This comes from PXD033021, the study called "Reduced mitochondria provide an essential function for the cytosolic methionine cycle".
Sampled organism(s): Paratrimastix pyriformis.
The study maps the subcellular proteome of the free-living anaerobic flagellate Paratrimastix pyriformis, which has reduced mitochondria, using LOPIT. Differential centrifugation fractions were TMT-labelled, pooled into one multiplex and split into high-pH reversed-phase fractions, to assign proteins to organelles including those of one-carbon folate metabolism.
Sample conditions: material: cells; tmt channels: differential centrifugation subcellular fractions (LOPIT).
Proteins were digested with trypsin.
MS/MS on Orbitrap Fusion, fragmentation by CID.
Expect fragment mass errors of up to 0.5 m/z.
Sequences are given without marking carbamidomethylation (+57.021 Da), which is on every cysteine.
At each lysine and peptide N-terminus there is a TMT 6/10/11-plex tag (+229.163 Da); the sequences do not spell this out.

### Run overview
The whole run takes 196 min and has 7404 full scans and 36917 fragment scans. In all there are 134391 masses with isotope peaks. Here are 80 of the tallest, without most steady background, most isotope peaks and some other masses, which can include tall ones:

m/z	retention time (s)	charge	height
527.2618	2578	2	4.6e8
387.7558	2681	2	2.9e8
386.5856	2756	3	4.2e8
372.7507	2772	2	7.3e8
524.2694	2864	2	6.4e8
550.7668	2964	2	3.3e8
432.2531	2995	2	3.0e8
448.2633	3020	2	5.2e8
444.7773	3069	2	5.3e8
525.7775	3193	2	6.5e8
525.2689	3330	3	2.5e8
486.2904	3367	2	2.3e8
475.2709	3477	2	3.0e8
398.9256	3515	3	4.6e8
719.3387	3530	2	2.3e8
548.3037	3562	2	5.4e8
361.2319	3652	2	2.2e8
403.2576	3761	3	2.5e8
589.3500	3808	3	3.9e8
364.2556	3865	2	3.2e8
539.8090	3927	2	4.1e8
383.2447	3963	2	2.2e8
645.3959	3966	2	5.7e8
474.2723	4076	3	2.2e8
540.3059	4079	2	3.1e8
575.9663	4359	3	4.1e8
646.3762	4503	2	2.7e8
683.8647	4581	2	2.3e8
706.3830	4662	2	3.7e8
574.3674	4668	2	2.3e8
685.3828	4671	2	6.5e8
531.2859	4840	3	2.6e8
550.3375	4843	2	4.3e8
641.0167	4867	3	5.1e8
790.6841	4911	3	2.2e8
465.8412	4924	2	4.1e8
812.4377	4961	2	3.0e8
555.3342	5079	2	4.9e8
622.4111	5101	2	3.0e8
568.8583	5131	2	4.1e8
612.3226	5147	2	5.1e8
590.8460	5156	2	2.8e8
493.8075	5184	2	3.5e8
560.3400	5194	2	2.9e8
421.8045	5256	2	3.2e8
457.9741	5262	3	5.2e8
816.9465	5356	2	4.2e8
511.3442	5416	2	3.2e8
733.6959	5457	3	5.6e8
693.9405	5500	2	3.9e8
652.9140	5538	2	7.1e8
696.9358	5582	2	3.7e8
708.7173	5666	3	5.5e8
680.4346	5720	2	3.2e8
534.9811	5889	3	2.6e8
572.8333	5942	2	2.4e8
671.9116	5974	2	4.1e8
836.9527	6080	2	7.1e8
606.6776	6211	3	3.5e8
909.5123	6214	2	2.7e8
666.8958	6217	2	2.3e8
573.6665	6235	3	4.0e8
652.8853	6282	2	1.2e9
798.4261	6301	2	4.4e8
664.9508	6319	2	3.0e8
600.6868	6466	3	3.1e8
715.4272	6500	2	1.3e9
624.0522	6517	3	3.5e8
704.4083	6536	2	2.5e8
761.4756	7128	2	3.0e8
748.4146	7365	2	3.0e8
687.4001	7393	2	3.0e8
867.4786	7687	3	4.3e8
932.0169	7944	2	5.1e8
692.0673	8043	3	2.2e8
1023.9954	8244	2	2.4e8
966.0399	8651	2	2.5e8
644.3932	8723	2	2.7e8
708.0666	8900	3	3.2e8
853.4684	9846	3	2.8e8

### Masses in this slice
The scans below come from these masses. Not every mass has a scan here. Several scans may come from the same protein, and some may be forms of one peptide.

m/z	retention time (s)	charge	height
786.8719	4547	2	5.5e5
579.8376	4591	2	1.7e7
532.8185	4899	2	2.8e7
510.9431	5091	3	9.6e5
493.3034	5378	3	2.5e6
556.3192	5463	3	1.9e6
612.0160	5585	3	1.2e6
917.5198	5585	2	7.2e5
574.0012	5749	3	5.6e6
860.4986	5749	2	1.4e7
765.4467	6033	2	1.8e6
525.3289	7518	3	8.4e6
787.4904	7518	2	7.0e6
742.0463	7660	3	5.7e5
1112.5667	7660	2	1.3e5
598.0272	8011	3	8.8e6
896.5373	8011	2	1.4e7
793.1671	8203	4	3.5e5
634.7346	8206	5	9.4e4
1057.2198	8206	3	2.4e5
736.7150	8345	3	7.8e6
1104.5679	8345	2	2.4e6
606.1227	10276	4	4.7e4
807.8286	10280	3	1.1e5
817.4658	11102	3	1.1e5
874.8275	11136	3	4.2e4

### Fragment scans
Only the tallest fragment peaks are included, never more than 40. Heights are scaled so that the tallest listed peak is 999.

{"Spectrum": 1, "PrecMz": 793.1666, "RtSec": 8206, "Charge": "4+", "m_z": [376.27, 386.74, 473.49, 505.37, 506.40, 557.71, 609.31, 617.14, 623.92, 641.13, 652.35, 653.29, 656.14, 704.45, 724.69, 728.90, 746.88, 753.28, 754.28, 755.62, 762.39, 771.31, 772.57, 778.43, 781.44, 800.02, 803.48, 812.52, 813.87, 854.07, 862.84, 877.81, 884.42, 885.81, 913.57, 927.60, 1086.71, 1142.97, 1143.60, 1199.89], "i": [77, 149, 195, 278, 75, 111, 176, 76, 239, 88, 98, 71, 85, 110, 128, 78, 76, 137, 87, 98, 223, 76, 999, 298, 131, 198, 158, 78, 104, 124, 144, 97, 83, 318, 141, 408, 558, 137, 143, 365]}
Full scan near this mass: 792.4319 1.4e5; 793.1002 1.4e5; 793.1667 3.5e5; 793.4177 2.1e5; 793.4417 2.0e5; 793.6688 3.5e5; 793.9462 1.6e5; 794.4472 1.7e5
Best candidate: MNGYEHTLAPLVAQACADILPSDPK
Confidence: 0.99
Annotated peaks: 376.27 is y1+, 473.49 is y2+, 557.71 is y8++, 623.92 is b9++, 728.90 is b11++, 755.62 is y5-NH3+, 772.57 is y5+, 778.43 is b12++, 813.87 is b13++, 885.81 is y6+, 913.57 is b15++, 1086.71 is b18++, 1199.89 is b20++

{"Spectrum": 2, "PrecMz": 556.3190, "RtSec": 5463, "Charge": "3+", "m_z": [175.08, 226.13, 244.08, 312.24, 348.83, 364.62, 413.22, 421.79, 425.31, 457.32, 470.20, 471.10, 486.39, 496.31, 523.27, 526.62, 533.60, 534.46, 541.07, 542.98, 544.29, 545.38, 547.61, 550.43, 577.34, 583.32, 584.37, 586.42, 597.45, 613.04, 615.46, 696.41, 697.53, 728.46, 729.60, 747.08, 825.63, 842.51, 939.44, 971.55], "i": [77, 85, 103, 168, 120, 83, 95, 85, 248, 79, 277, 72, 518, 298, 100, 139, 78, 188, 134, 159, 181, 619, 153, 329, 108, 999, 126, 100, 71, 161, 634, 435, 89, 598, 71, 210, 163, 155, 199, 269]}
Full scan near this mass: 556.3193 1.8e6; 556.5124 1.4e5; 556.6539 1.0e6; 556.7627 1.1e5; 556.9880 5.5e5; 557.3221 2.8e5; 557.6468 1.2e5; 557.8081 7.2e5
Best candidate: NISAINELSAIHR
Confidence: 0.99
Annotated peaks: 175.08 is y1+, 312.24 is y2+, 348.83 is y6++, 421.79 is b6++, 425.31 is y3+, 457.32 is b2+, 470.20 is y8++, 486.39 is b7++, 496.31 is y4+, 526.62 is y9++, 542.98 is b8++, 544.29 is b3+, 550.43 is precursor-H2O+++, 577.34 is b9-H2O++, 583.32 is y5+, 584.37 is y5+ isotope, 586.42 is b9++, 613.04 is b10-H2O++, 615.46 is b4+, 696.41 is y6+, 697.53 is y6+ isotope, 728.46 is b5+, 729.60 is b5+ isotope, 747.08 is b12++, 842.51 is b6+, 939.44 is y8+, 971.55 is b7+

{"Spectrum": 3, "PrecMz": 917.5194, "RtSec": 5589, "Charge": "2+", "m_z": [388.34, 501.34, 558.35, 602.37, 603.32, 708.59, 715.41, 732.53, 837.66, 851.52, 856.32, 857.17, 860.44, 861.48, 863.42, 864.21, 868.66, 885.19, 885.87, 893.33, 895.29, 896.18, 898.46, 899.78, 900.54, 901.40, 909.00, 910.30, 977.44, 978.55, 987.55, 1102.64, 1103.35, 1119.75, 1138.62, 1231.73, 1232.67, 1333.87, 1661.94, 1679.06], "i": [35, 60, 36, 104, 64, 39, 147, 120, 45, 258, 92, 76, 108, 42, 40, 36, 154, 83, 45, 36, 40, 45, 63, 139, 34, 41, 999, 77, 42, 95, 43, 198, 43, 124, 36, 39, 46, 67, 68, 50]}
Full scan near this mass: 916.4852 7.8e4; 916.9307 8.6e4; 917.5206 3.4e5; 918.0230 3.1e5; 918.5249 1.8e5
Best candidate: GTITISNADELKN
Confidence: 0.99
Annotated peaks: 388.34 is b2+, 501.34 is b3+, 602.37 is b4+, 715.41 is b5+, 732.53 is y4+, 851.52 is b12++, 898.46 is b7-H2O+, 901.40 is y6-NH3+, 909.00 is precursor-H2O++, 987.55 is b8+, 1102.64 is b9+, 1119.75 is y8+, 1231.73 is b10+, 1232.67 is y9+, 1333.87 is y10+

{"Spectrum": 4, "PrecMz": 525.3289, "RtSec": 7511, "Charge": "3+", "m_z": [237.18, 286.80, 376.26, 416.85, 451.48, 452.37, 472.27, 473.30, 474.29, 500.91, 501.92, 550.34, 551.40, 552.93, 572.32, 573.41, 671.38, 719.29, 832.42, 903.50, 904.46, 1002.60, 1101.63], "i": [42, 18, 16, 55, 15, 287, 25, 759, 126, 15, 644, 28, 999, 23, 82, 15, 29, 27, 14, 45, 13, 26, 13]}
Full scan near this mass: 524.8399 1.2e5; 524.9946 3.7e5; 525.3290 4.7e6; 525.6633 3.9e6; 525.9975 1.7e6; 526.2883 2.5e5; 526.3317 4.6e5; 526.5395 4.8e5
Best candidate: AFAEALAVVPK
Confidence: 0.99
Annotated peaks: 237.18 is y2++, 376.26 is y1+, 416.85 is b6++, 452.37 is b7++, 473.30 is y2+, 474.29 is y2+ isotope, 501.92 is b8++, 551.40 is b9++, 572.32 is y3+, 573.41 is y3+ isotope, 671.38 is y4+, 719.29 is b5+, 832.42 is b6+, 903.50 is b7+, 904.46 is b7+ isotope, 1002.60 is b8+, 1101.63 is b9+

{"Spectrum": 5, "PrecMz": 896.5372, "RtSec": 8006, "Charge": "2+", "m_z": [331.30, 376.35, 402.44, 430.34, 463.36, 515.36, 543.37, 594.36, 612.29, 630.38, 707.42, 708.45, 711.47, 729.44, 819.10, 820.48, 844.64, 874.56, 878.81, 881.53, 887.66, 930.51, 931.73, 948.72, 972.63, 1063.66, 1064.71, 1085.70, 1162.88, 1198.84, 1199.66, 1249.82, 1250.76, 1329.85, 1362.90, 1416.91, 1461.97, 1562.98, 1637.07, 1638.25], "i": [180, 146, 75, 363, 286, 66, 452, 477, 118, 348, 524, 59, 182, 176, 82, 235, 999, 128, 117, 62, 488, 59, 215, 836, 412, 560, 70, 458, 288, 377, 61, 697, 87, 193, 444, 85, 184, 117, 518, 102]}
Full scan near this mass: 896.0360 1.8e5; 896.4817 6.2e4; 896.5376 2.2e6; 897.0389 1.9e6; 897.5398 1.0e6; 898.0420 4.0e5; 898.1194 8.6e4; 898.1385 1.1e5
Best candidate: TVLSVDQIIMSK
Confidence: 0.99
Annotated peaks: 331.30 is b1+, 376.35 is y1+, 402.44 is a2+, 430.34 is b2+, 463.36 is y2+, 515.36 is a3+, 543.37 is b3+, 594.36 is y3+, 630.38 is b4+, 707.42 is y4+, 708.45 is y4+ isotope, 711.47 is b5-H2O+, 729.44 is b5+, 820.48 is y5+, 844.64 is b6+, 887.66 is precursor-H2O++, 930.51 is y6-H2O+, 948.72 is y6+, 972.63 is b7+, 1063.66 is y7+, 1064.71 is y7+ isotope, 1085.70 is b8+, 1162.88 is y8+, 1198.84 is b9+, 1199.66 is b9+ isotope, 1249.82 is y9+, 1250.76 is y9+ isotope, 1329.85 is b10+, 1362.90 is y10+, 1416.91 is b11+, 1461.97 is y11+

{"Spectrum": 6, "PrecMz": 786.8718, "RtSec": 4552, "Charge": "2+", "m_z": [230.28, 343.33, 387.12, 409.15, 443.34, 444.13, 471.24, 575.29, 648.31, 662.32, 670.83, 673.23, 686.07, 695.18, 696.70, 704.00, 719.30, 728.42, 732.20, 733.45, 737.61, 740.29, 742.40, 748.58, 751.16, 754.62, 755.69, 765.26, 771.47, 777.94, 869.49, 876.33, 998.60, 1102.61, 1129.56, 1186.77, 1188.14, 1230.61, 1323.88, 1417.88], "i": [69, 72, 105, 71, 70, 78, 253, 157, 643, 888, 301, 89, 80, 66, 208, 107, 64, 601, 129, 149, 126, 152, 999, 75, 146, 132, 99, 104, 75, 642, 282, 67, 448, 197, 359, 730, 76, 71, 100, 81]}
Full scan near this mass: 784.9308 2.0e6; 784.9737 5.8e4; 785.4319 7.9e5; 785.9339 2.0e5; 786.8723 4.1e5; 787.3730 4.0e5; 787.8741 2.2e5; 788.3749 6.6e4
Best candidate: LGAPTAEEMGHCA
Confidence: 0.99
Annotated peaks: 343.33 is b1+, 387.12 is y3+, 443.34 is a3+, 444.13 is y4+, 471.24 is b3+, 575.29 is y5+, 662.32 is b11++, 704.00 is y6+, 733.45 is b12-H2O++, 740.29 is b6+, 742.40 is b12++, 777.94 is precursor-H2O++, 869.49 is b7+, 998.60 is b8+, 1102.61 is y10+, 1129.56 is b9+, 1186.77 is b10+, 1230.61 is y12+, 1323.88 is b11+

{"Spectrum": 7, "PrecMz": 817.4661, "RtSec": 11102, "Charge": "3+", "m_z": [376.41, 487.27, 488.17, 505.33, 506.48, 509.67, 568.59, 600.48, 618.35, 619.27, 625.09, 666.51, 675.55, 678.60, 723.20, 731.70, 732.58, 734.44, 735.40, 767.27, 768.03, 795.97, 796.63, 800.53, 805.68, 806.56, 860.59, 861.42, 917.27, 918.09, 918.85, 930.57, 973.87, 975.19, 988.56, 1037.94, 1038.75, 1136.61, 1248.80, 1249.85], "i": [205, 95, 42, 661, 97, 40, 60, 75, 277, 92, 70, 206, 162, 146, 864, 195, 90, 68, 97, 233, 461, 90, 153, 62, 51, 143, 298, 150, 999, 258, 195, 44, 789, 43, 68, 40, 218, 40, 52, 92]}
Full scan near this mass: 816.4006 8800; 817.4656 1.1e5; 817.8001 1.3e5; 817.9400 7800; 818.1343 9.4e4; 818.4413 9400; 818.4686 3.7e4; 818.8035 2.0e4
Best candidate: EVGDGTTFVITLAGEILEK
Confidence: 0.90
Annotated peaks: 376.41 is y1+, 487.27 is a3+ or y2-H2O+, 505.33 is y2+, 506.48 is y2+ isotope, 568.59 is b9++, 600.48 is y3-H2O+, 618.35 is y3+, 619.27 is y3+ isotope, 625.09 is b10++, 666.51 is b11-H2O++, 675.55 is b11++, 723.20 is b12-H2O++, 731.70 is y4+ or b12++, 767.27 is b13++, 795.97 is b14++, 860.59 is y5+, 861.42 is y5+ isotope, 917.27 is b16++, 973.87 is b17++, 988.56 is y7+, 1248.80 is b10+

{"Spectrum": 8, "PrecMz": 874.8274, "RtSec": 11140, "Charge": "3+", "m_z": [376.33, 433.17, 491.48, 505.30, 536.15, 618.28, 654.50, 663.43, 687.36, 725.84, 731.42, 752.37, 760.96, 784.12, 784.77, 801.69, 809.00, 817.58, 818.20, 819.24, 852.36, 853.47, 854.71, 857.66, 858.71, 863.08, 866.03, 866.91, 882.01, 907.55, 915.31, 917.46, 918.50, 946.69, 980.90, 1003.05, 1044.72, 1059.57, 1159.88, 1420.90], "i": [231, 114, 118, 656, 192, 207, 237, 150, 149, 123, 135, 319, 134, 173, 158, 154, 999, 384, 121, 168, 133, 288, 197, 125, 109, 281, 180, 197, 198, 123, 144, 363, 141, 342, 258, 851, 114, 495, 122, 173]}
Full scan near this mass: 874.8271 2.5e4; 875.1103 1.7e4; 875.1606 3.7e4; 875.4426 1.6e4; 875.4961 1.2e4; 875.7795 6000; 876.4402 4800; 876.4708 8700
Compared with scan 7, the neutral mass is about 172.08 Da heavier. The peaks in common include that scan's y1+, y2+ and y3+. Shifted by that mass, divided by the ion's charge: that scan's b9++ to 654.50 (b11++ here), b10+ to 1420.90 (b12+ here), b13++ to 853.47 (b15++ here), b14++ to 882.01 (b16++ here), b16++ to 1003.05 (b18++ here).
Best candidate: ATEVGDGTTFVITLAGEILEK
Confidence: 0.90
Annotated peaks: 376.33 is y1+, 505.30 is y2+, 618.28 is y3+, 654.50 is b11++, 687.36 is b5+, 731.42 is y4+, 752.37 is b13-H2O++, 809.00 is b14-H2O++, 817.58 is b14++, 853.47 is b15++, 882.01 is b16++, 917.46 is y6+, 918.50 is y6+ isotope, 946.69 is b17++, 1003.05 is b18++, 1059.57 is b19++, 1420.90 is b12+

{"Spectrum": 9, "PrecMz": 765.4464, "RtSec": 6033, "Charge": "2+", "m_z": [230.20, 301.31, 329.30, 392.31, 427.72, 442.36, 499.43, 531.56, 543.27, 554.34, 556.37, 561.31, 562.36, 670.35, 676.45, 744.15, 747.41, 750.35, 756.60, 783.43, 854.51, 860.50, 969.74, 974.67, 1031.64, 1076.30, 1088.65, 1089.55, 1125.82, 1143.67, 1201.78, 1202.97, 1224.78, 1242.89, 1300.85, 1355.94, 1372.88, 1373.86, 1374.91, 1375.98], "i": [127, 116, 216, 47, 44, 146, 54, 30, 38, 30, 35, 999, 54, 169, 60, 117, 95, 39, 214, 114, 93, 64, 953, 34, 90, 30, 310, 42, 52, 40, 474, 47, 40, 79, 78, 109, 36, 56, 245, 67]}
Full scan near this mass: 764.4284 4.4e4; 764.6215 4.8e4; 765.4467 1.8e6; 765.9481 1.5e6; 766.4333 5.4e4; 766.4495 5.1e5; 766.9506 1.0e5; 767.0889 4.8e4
Best candidate: VLGGNIADSSVIR
Confidence: 0.99
Annotated peaks: 301.31 is a1+, 329.30 is b1+, 442.36 is b2+, 499.43 is b3+, 543.27 is y5-H2O+, 556.37 is b4+, 561.31 is y5+, 562.36 is y5+ isotope, 670.35 is b5+, 676.45 is y6+, 747.41 is y7+, 756.60 is precursor-H2O++, 783.43 is b6+, 854.51 is b7+, 860.50 is y8+, 969.74 is b8+, 974.67 is y9+, 1031.64 is y10+, 1088.65 is y11+, 1089.55 is y11+ isotope, 1125.82 is b10-H2O+, 1143.67 is b10+, 1201.78 is y12+, 1202.97 is y12+ isotope, 1224.78 is b11-H2O+, 1242.89 is b11+, 1355.94 is b12+

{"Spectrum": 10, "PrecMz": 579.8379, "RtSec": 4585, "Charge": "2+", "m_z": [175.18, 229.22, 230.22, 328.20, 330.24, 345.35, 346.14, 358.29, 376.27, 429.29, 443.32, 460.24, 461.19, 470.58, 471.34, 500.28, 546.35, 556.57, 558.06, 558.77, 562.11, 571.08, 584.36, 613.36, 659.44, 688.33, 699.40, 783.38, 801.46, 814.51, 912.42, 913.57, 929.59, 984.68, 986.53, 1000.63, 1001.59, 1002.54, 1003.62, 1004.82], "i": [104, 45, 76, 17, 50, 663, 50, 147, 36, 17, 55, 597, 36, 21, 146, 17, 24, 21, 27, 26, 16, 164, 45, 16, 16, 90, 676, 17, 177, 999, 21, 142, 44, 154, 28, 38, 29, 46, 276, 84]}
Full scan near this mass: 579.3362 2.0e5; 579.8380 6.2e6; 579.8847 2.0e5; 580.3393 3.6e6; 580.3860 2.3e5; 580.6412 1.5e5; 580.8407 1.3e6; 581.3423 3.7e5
Best candidate: QIIDDVAR
Confidence: 0.99
Annotated peaks: 175.18 is y1+, 229.22 is y2-NH3+, 328.20 is y3-NH3+, 330.24 is a1+, 345.35 is y3+, 358.29 is b1+, 460.24 is y4+, 461.19 is y4+ isotope, 471.34 is b2+, 556.57 is a3+, 571.08 is precursor-H2O++, 584.36 is b3+, 688.33 is y6+, 699.40 is b4+, 801.46 is y7+, 814.51 is b5+, 913.57 is b6+, 984.68 is b7+

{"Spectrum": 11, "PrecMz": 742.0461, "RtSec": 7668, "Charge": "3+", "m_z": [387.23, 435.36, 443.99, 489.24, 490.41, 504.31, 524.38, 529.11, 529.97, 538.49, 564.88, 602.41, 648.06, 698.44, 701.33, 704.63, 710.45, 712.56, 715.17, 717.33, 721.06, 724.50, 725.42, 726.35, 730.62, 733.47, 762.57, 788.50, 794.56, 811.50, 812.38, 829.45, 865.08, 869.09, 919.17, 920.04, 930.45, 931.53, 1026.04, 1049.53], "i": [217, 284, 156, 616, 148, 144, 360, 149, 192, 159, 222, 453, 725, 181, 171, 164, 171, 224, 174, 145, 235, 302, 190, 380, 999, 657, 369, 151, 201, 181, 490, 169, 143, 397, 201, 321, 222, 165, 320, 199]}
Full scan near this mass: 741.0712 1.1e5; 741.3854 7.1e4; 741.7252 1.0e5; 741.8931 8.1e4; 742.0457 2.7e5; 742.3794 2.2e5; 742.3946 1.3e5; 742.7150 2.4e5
Best candidate: TLAENAGM[Oxidation]NFNDVLSNLR
Confidence: 0.90
Annotated peaks: 489.24 is y4+, 490.41 is y4+ isotope, 602.41 is y5+, 648.06 is b10++, 698.44 is y12++, 701.33 is y6+, 762.57 is b12++, 811.50 is b6-H2O+, 812.38 is b13++ or b6-NH3+, 829.45 is b6+, 930.45 is y8+, 931.53 is y8+ isotope

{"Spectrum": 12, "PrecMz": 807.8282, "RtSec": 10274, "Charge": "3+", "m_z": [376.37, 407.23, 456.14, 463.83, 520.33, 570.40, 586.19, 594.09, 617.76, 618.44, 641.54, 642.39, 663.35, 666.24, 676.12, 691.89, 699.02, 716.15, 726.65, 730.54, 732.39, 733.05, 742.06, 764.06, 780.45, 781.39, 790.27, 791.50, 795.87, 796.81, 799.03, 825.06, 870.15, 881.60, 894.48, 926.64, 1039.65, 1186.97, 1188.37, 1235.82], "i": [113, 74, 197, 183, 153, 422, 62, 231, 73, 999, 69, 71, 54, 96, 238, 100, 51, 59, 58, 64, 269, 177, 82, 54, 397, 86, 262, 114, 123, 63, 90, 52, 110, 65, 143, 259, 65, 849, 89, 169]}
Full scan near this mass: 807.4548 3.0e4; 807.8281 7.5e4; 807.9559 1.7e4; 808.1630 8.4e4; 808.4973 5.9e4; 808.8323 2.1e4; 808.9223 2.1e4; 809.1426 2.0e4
Best candidate: LAAQSLILFPPFNPLPPK
Confidence: 0.90
Annotated peaks: 376.37 is y1+, 463.83 is b7++, 570.40 is y3+, 594.09 is b9++, 618.44 is y9++, 642.39 is b10++, 691.89 is y10++, 780.45 is y5+, 781.39 is y5+ isotope, 870.15 is b14++, 894.48 is y6+, 926.64 is b7+, 1039.65 is b8+, 1186.97 is b9+, 1235.82 is y9+

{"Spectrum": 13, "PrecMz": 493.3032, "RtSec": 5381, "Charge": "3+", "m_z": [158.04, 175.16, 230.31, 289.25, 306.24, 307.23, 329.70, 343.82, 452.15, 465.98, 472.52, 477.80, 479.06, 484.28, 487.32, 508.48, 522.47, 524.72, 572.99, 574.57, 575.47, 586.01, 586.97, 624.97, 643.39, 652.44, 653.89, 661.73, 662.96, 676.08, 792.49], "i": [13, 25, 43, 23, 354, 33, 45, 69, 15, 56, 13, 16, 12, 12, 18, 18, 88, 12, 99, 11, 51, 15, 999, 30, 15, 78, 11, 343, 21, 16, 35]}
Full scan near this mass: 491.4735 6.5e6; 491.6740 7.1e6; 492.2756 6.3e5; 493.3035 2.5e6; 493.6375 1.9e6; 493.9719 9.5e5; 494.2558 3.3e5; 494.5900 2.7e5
Best candidate: VKPFLEMR
Confidence: 0.98
Annotated peaks: 175.16 is y1+, 289.25 is y2-NH3+, 306.24 is y2+, 343.82 is b2++, 465.98 is b4++, 522.47 is b5++, 575.47 is y7++, 586.97 is b6++, 652.44 is b7++, 792.49 is y6+

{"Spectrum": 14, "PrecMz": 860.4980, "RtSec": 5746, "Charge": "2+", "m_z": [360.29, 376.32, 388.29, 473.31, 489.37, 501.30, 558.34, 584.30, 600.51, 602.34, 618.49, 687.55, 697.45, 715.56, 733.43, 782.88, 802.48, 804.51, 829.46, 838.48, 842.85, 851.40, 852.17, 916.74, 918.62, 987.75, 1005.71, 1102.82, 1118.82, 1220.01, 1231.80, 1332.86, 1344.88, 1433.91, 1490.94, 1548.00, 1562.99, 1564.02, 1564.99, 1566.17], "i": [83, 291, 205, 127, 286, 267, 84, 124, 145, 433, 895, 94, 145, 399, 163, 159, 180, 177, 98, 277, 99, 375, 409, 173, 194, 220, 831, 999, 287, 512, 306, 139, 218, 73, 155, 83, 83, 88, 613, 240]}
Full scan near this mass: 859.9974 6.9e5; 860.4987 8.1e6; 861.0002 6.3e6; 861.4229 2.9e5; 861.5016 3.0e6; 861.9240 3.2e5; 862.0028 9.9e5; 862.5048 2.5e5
Against scan 3, this peptide measures about 114.04 Da lighter. The peaks in common include scan 3's b2+, b3+, b4+, b5+, b8+, b9+ and b10+. Moved by the same mass: that scan's y4+ to 618.49 (y3+ here), y8+ to 1005.71 (y7+ here), y9+ to 1118.82 (y8+ here), y10+ to 1220.01 (y9+ here).
Best candidate: GTITISNADELK
Confidence: 0.99
Annotated peaks: 360.29 is a2+, 376.32 is y1+, 388.29 is b2+, 473.31 is a3+, 489.37 is y2+, 501.30 is b3+, 584.30 is b4-H2O+, 600.51 is y3-H2O+, 602.34 is b4+, 618.49 is y3+, 687.55 is a5+, 697.45 is b5-H2O+, 715.56 is b5+, 733.43 is y4+, 802.48 is b6+, 804.51 is y5+, 851.40 is precursor-H2O++, 916.74 is b7+, 918.62 is y6+, 987.75 is b8+, 1005.71 is y7+, 1102.82 is b9+, 1118.82 is y8+, 1220.01 is y9+, 1231.80 is b10+, 1332.86 is y10+, 1344.88 is b11+, 1433.91 is y11+

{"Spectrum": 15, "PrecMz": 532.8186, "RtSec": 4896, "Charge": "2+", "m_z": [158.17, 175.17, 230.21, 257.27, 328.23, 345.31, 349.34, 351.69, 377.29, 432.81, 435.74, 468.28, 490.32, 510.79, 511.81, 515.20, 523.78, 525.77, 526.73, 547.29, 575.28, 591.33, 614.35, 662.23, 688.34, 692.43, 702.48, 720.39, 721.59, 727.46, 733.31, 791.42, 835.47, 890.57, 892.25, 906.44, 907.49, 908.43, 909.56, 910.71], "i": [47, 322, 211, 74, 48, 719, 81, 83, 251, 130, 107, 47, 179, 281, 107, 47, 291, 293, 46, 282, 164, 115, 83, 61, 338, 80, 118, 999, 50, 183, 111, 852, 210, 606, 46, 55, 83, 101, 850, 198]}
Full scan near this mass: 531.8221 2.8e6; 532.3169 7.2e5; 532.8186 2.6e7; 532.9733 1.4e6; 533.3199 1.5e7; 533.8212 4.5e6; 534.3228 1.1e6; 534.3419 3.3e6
Best candidate: FITEAVR
Confidence: 0.99
Annotated peaks: 158.17 is y1-NH3+, 175.17 is y1+, 257.27 is y2-NH3+, 328.23 is y3-NH3+, 345.31 is y3+, 349.34 is a1+, 377.29 is b1+, 490.32 is b2+, 523.78 is precursor-H2O++, 575.28 is y5+, 591.33 is b3+, 688.34 is y6+, 692.43 is a4+, 702.48 is b4-H2O+, 720.39 is b4+, 791.42 is b5+, 890.57 is b6+

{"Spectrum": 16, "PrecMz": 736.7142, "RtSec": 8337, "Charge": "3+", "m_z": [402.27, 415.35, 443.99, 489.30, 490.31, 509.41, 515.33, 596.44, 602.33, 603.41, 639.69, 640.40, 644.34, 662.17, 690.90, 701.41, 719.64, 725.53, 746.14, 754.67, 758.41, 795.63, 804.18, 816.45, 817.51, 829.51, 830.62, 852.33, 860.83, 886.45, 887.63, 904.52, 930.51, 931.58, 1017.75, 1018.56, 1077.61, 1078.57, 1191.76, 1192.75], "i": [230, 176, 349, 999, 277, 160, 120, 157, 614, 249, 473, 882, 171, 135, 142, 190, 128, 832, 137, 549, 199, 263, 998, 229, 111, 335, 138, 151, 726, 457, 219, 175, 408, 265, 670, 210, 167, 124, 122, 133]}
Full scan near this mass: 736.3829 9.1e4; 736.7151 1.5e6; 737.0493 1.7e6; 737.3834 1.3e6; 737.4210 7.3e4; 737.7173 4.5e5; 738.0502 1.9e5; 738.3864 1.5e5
Compared with scan 11, the neutral mass is about 16.00 Da lighter. Shared peaks include that scan's b6+, y4+, y5+, y6+ and y8+. Moved by the same mass, divided by the ion's charge: scan 11's b10++ to 639.69, b12++ to 754.67.
Best candidate: TLAENAGMNFNDVLSNLR
Confidence: 0.99
Annotated peaks: 402.27 is y3+, 415.35 is b6++, 489.30 is y4+, 490.31 is y4+ isotope, 509.41 is b8++, 515.33 is b3+, 596.44 is y10++, 602.33 is y5+, 603.41 is y5+ isotope, 639.69 is b10++, 644.34 is b4+, 662.17 is y11++, 701.41 is y6+, 754.67 is b12++, 758.41 is b5+, 804.18 is b13++, 816.45 is y7+, 817.51 is y7+ isotope, 829.51 is b6+, 830.62 is b6+ isotope, 860.83 is b14++, 886.45 is b7+, 887.63 is b7+ isotope, 930.51 is y8+, 931.58 is y8+ isotope, 1017.75 is b17++, 1077.61 is y9+, 1078.57 is y9+ isotope

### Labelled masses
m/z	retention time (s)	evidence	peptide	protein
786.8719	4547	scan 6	LGAPTAEEMGHCA	CCT-theta (A0ABQ8UNA1)
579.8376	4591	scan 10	QIIDDVAR	CCT-theta (A0ABQ8UNA1)
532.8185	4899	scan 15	FITEAVR	CCT-theta (A0ABQ8UNA1)
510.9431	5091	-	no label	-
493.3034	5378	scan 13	VKPFLEMR	CCT-theta (A0ABQ8UNA1)
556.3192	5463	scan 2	NISAINELSAIHR	CCT-theta (A0ABQ8UNA1)
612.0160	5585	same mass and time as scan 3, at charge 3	GTITISNADELKN	CCT-theta (A0ABQ8UNA1)
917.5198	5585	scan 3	GTITISNADELKN	CCT-theta (A0ABQ8UNA1)
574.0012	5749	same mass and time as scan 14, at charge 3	GTITISNADELK	CCT-theta (A0ABQ8UNA1)
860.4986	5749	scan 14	GTITISNADELK	CCT-theta (A0ABQ8UNA1)
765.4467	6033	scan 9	VLGGNIADSSVIR	CCT-theta (A0ABQ8UNA1)
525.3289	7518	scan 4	AFAEALAVVPK	CCT-theta (A0ABQ8UNA1)
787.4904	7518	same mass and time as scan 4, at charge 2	AFAEALAVVPK	CCT-theta (A0ABQ8UNA1)
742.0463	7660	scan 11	TLAENAGM[Oxidation]NFNDVLSNLR	CCT-theta (A0ABQ8UNA1)
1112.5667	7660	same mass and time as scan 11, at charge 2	TLAENAGM[Oxidation]NFNDVLSNLR	CCT-theta (A0ABQ8UNA1)
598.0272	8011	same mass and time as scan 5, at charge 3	TVLSVDQIIMSK	CCT-theta (A0ABQ8UNA1)
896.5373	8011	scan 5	TVLSVDQIIMSK	CCT-theta (A0ABQ8UNA1)
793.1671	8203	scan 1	MNGYEHTLAPLVAQACADILPSDPK	CCT-theta (A0ABQ8UNA1)
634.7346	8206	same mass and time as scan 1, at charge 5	MNGYEHTLAPLVAQACADILPSDPK	CCT-theta (A0ABQ8UNA1)
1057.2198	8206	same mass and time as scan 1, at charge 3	MNGYEHTLAPLVAQACADILPSDPK	CCT-theta (A0ABQ8UNA1)
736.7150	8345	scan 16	TLAENAGMNFNDVLSNLR	CCT-theta (A0ABQ8UNA1)
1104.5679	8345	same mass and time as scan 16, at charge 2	TLAENAGMNFNDVLSNLR	CCT-theta (A0ABQ8UNA1)
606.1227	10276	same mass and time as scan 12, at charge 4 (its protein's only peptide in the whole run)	LAAQSLILFPPFNPLPPK	Mediator of RNA polymerase II transcription subunit 17 (A0ABQ8UUR1) (rests on one peptide)
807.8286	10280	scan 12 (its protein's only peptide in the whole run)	LAAQSLILFPPFNPLPPK	Mediator of RNA polymerase II transcription subunit 17 (A0ABQ8UUR1) (rests on one peptide)
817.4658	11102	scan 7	EVGDGTTFVITLAGEILEK	CCT-theta (A0ABQ8UNA1)
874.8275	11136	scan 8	ATEVGDGTTFVITLAGEILEK	CCT-theta (A0ABQ8UNA1)

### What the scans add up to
- Scans 1, 2, 3, 4, 5, 6, 7, 8, 9, 10, 11, 13, 14, 15 and 16: 14 peptides of CCT-theta (PAPYR_2880, A0ABQ8UNA1). These scans cover residues 20-32, 82-110, 160-184, 196-208, 244-256, 267-274, 325-337, 431-459 and 499-517 of its 535 residues.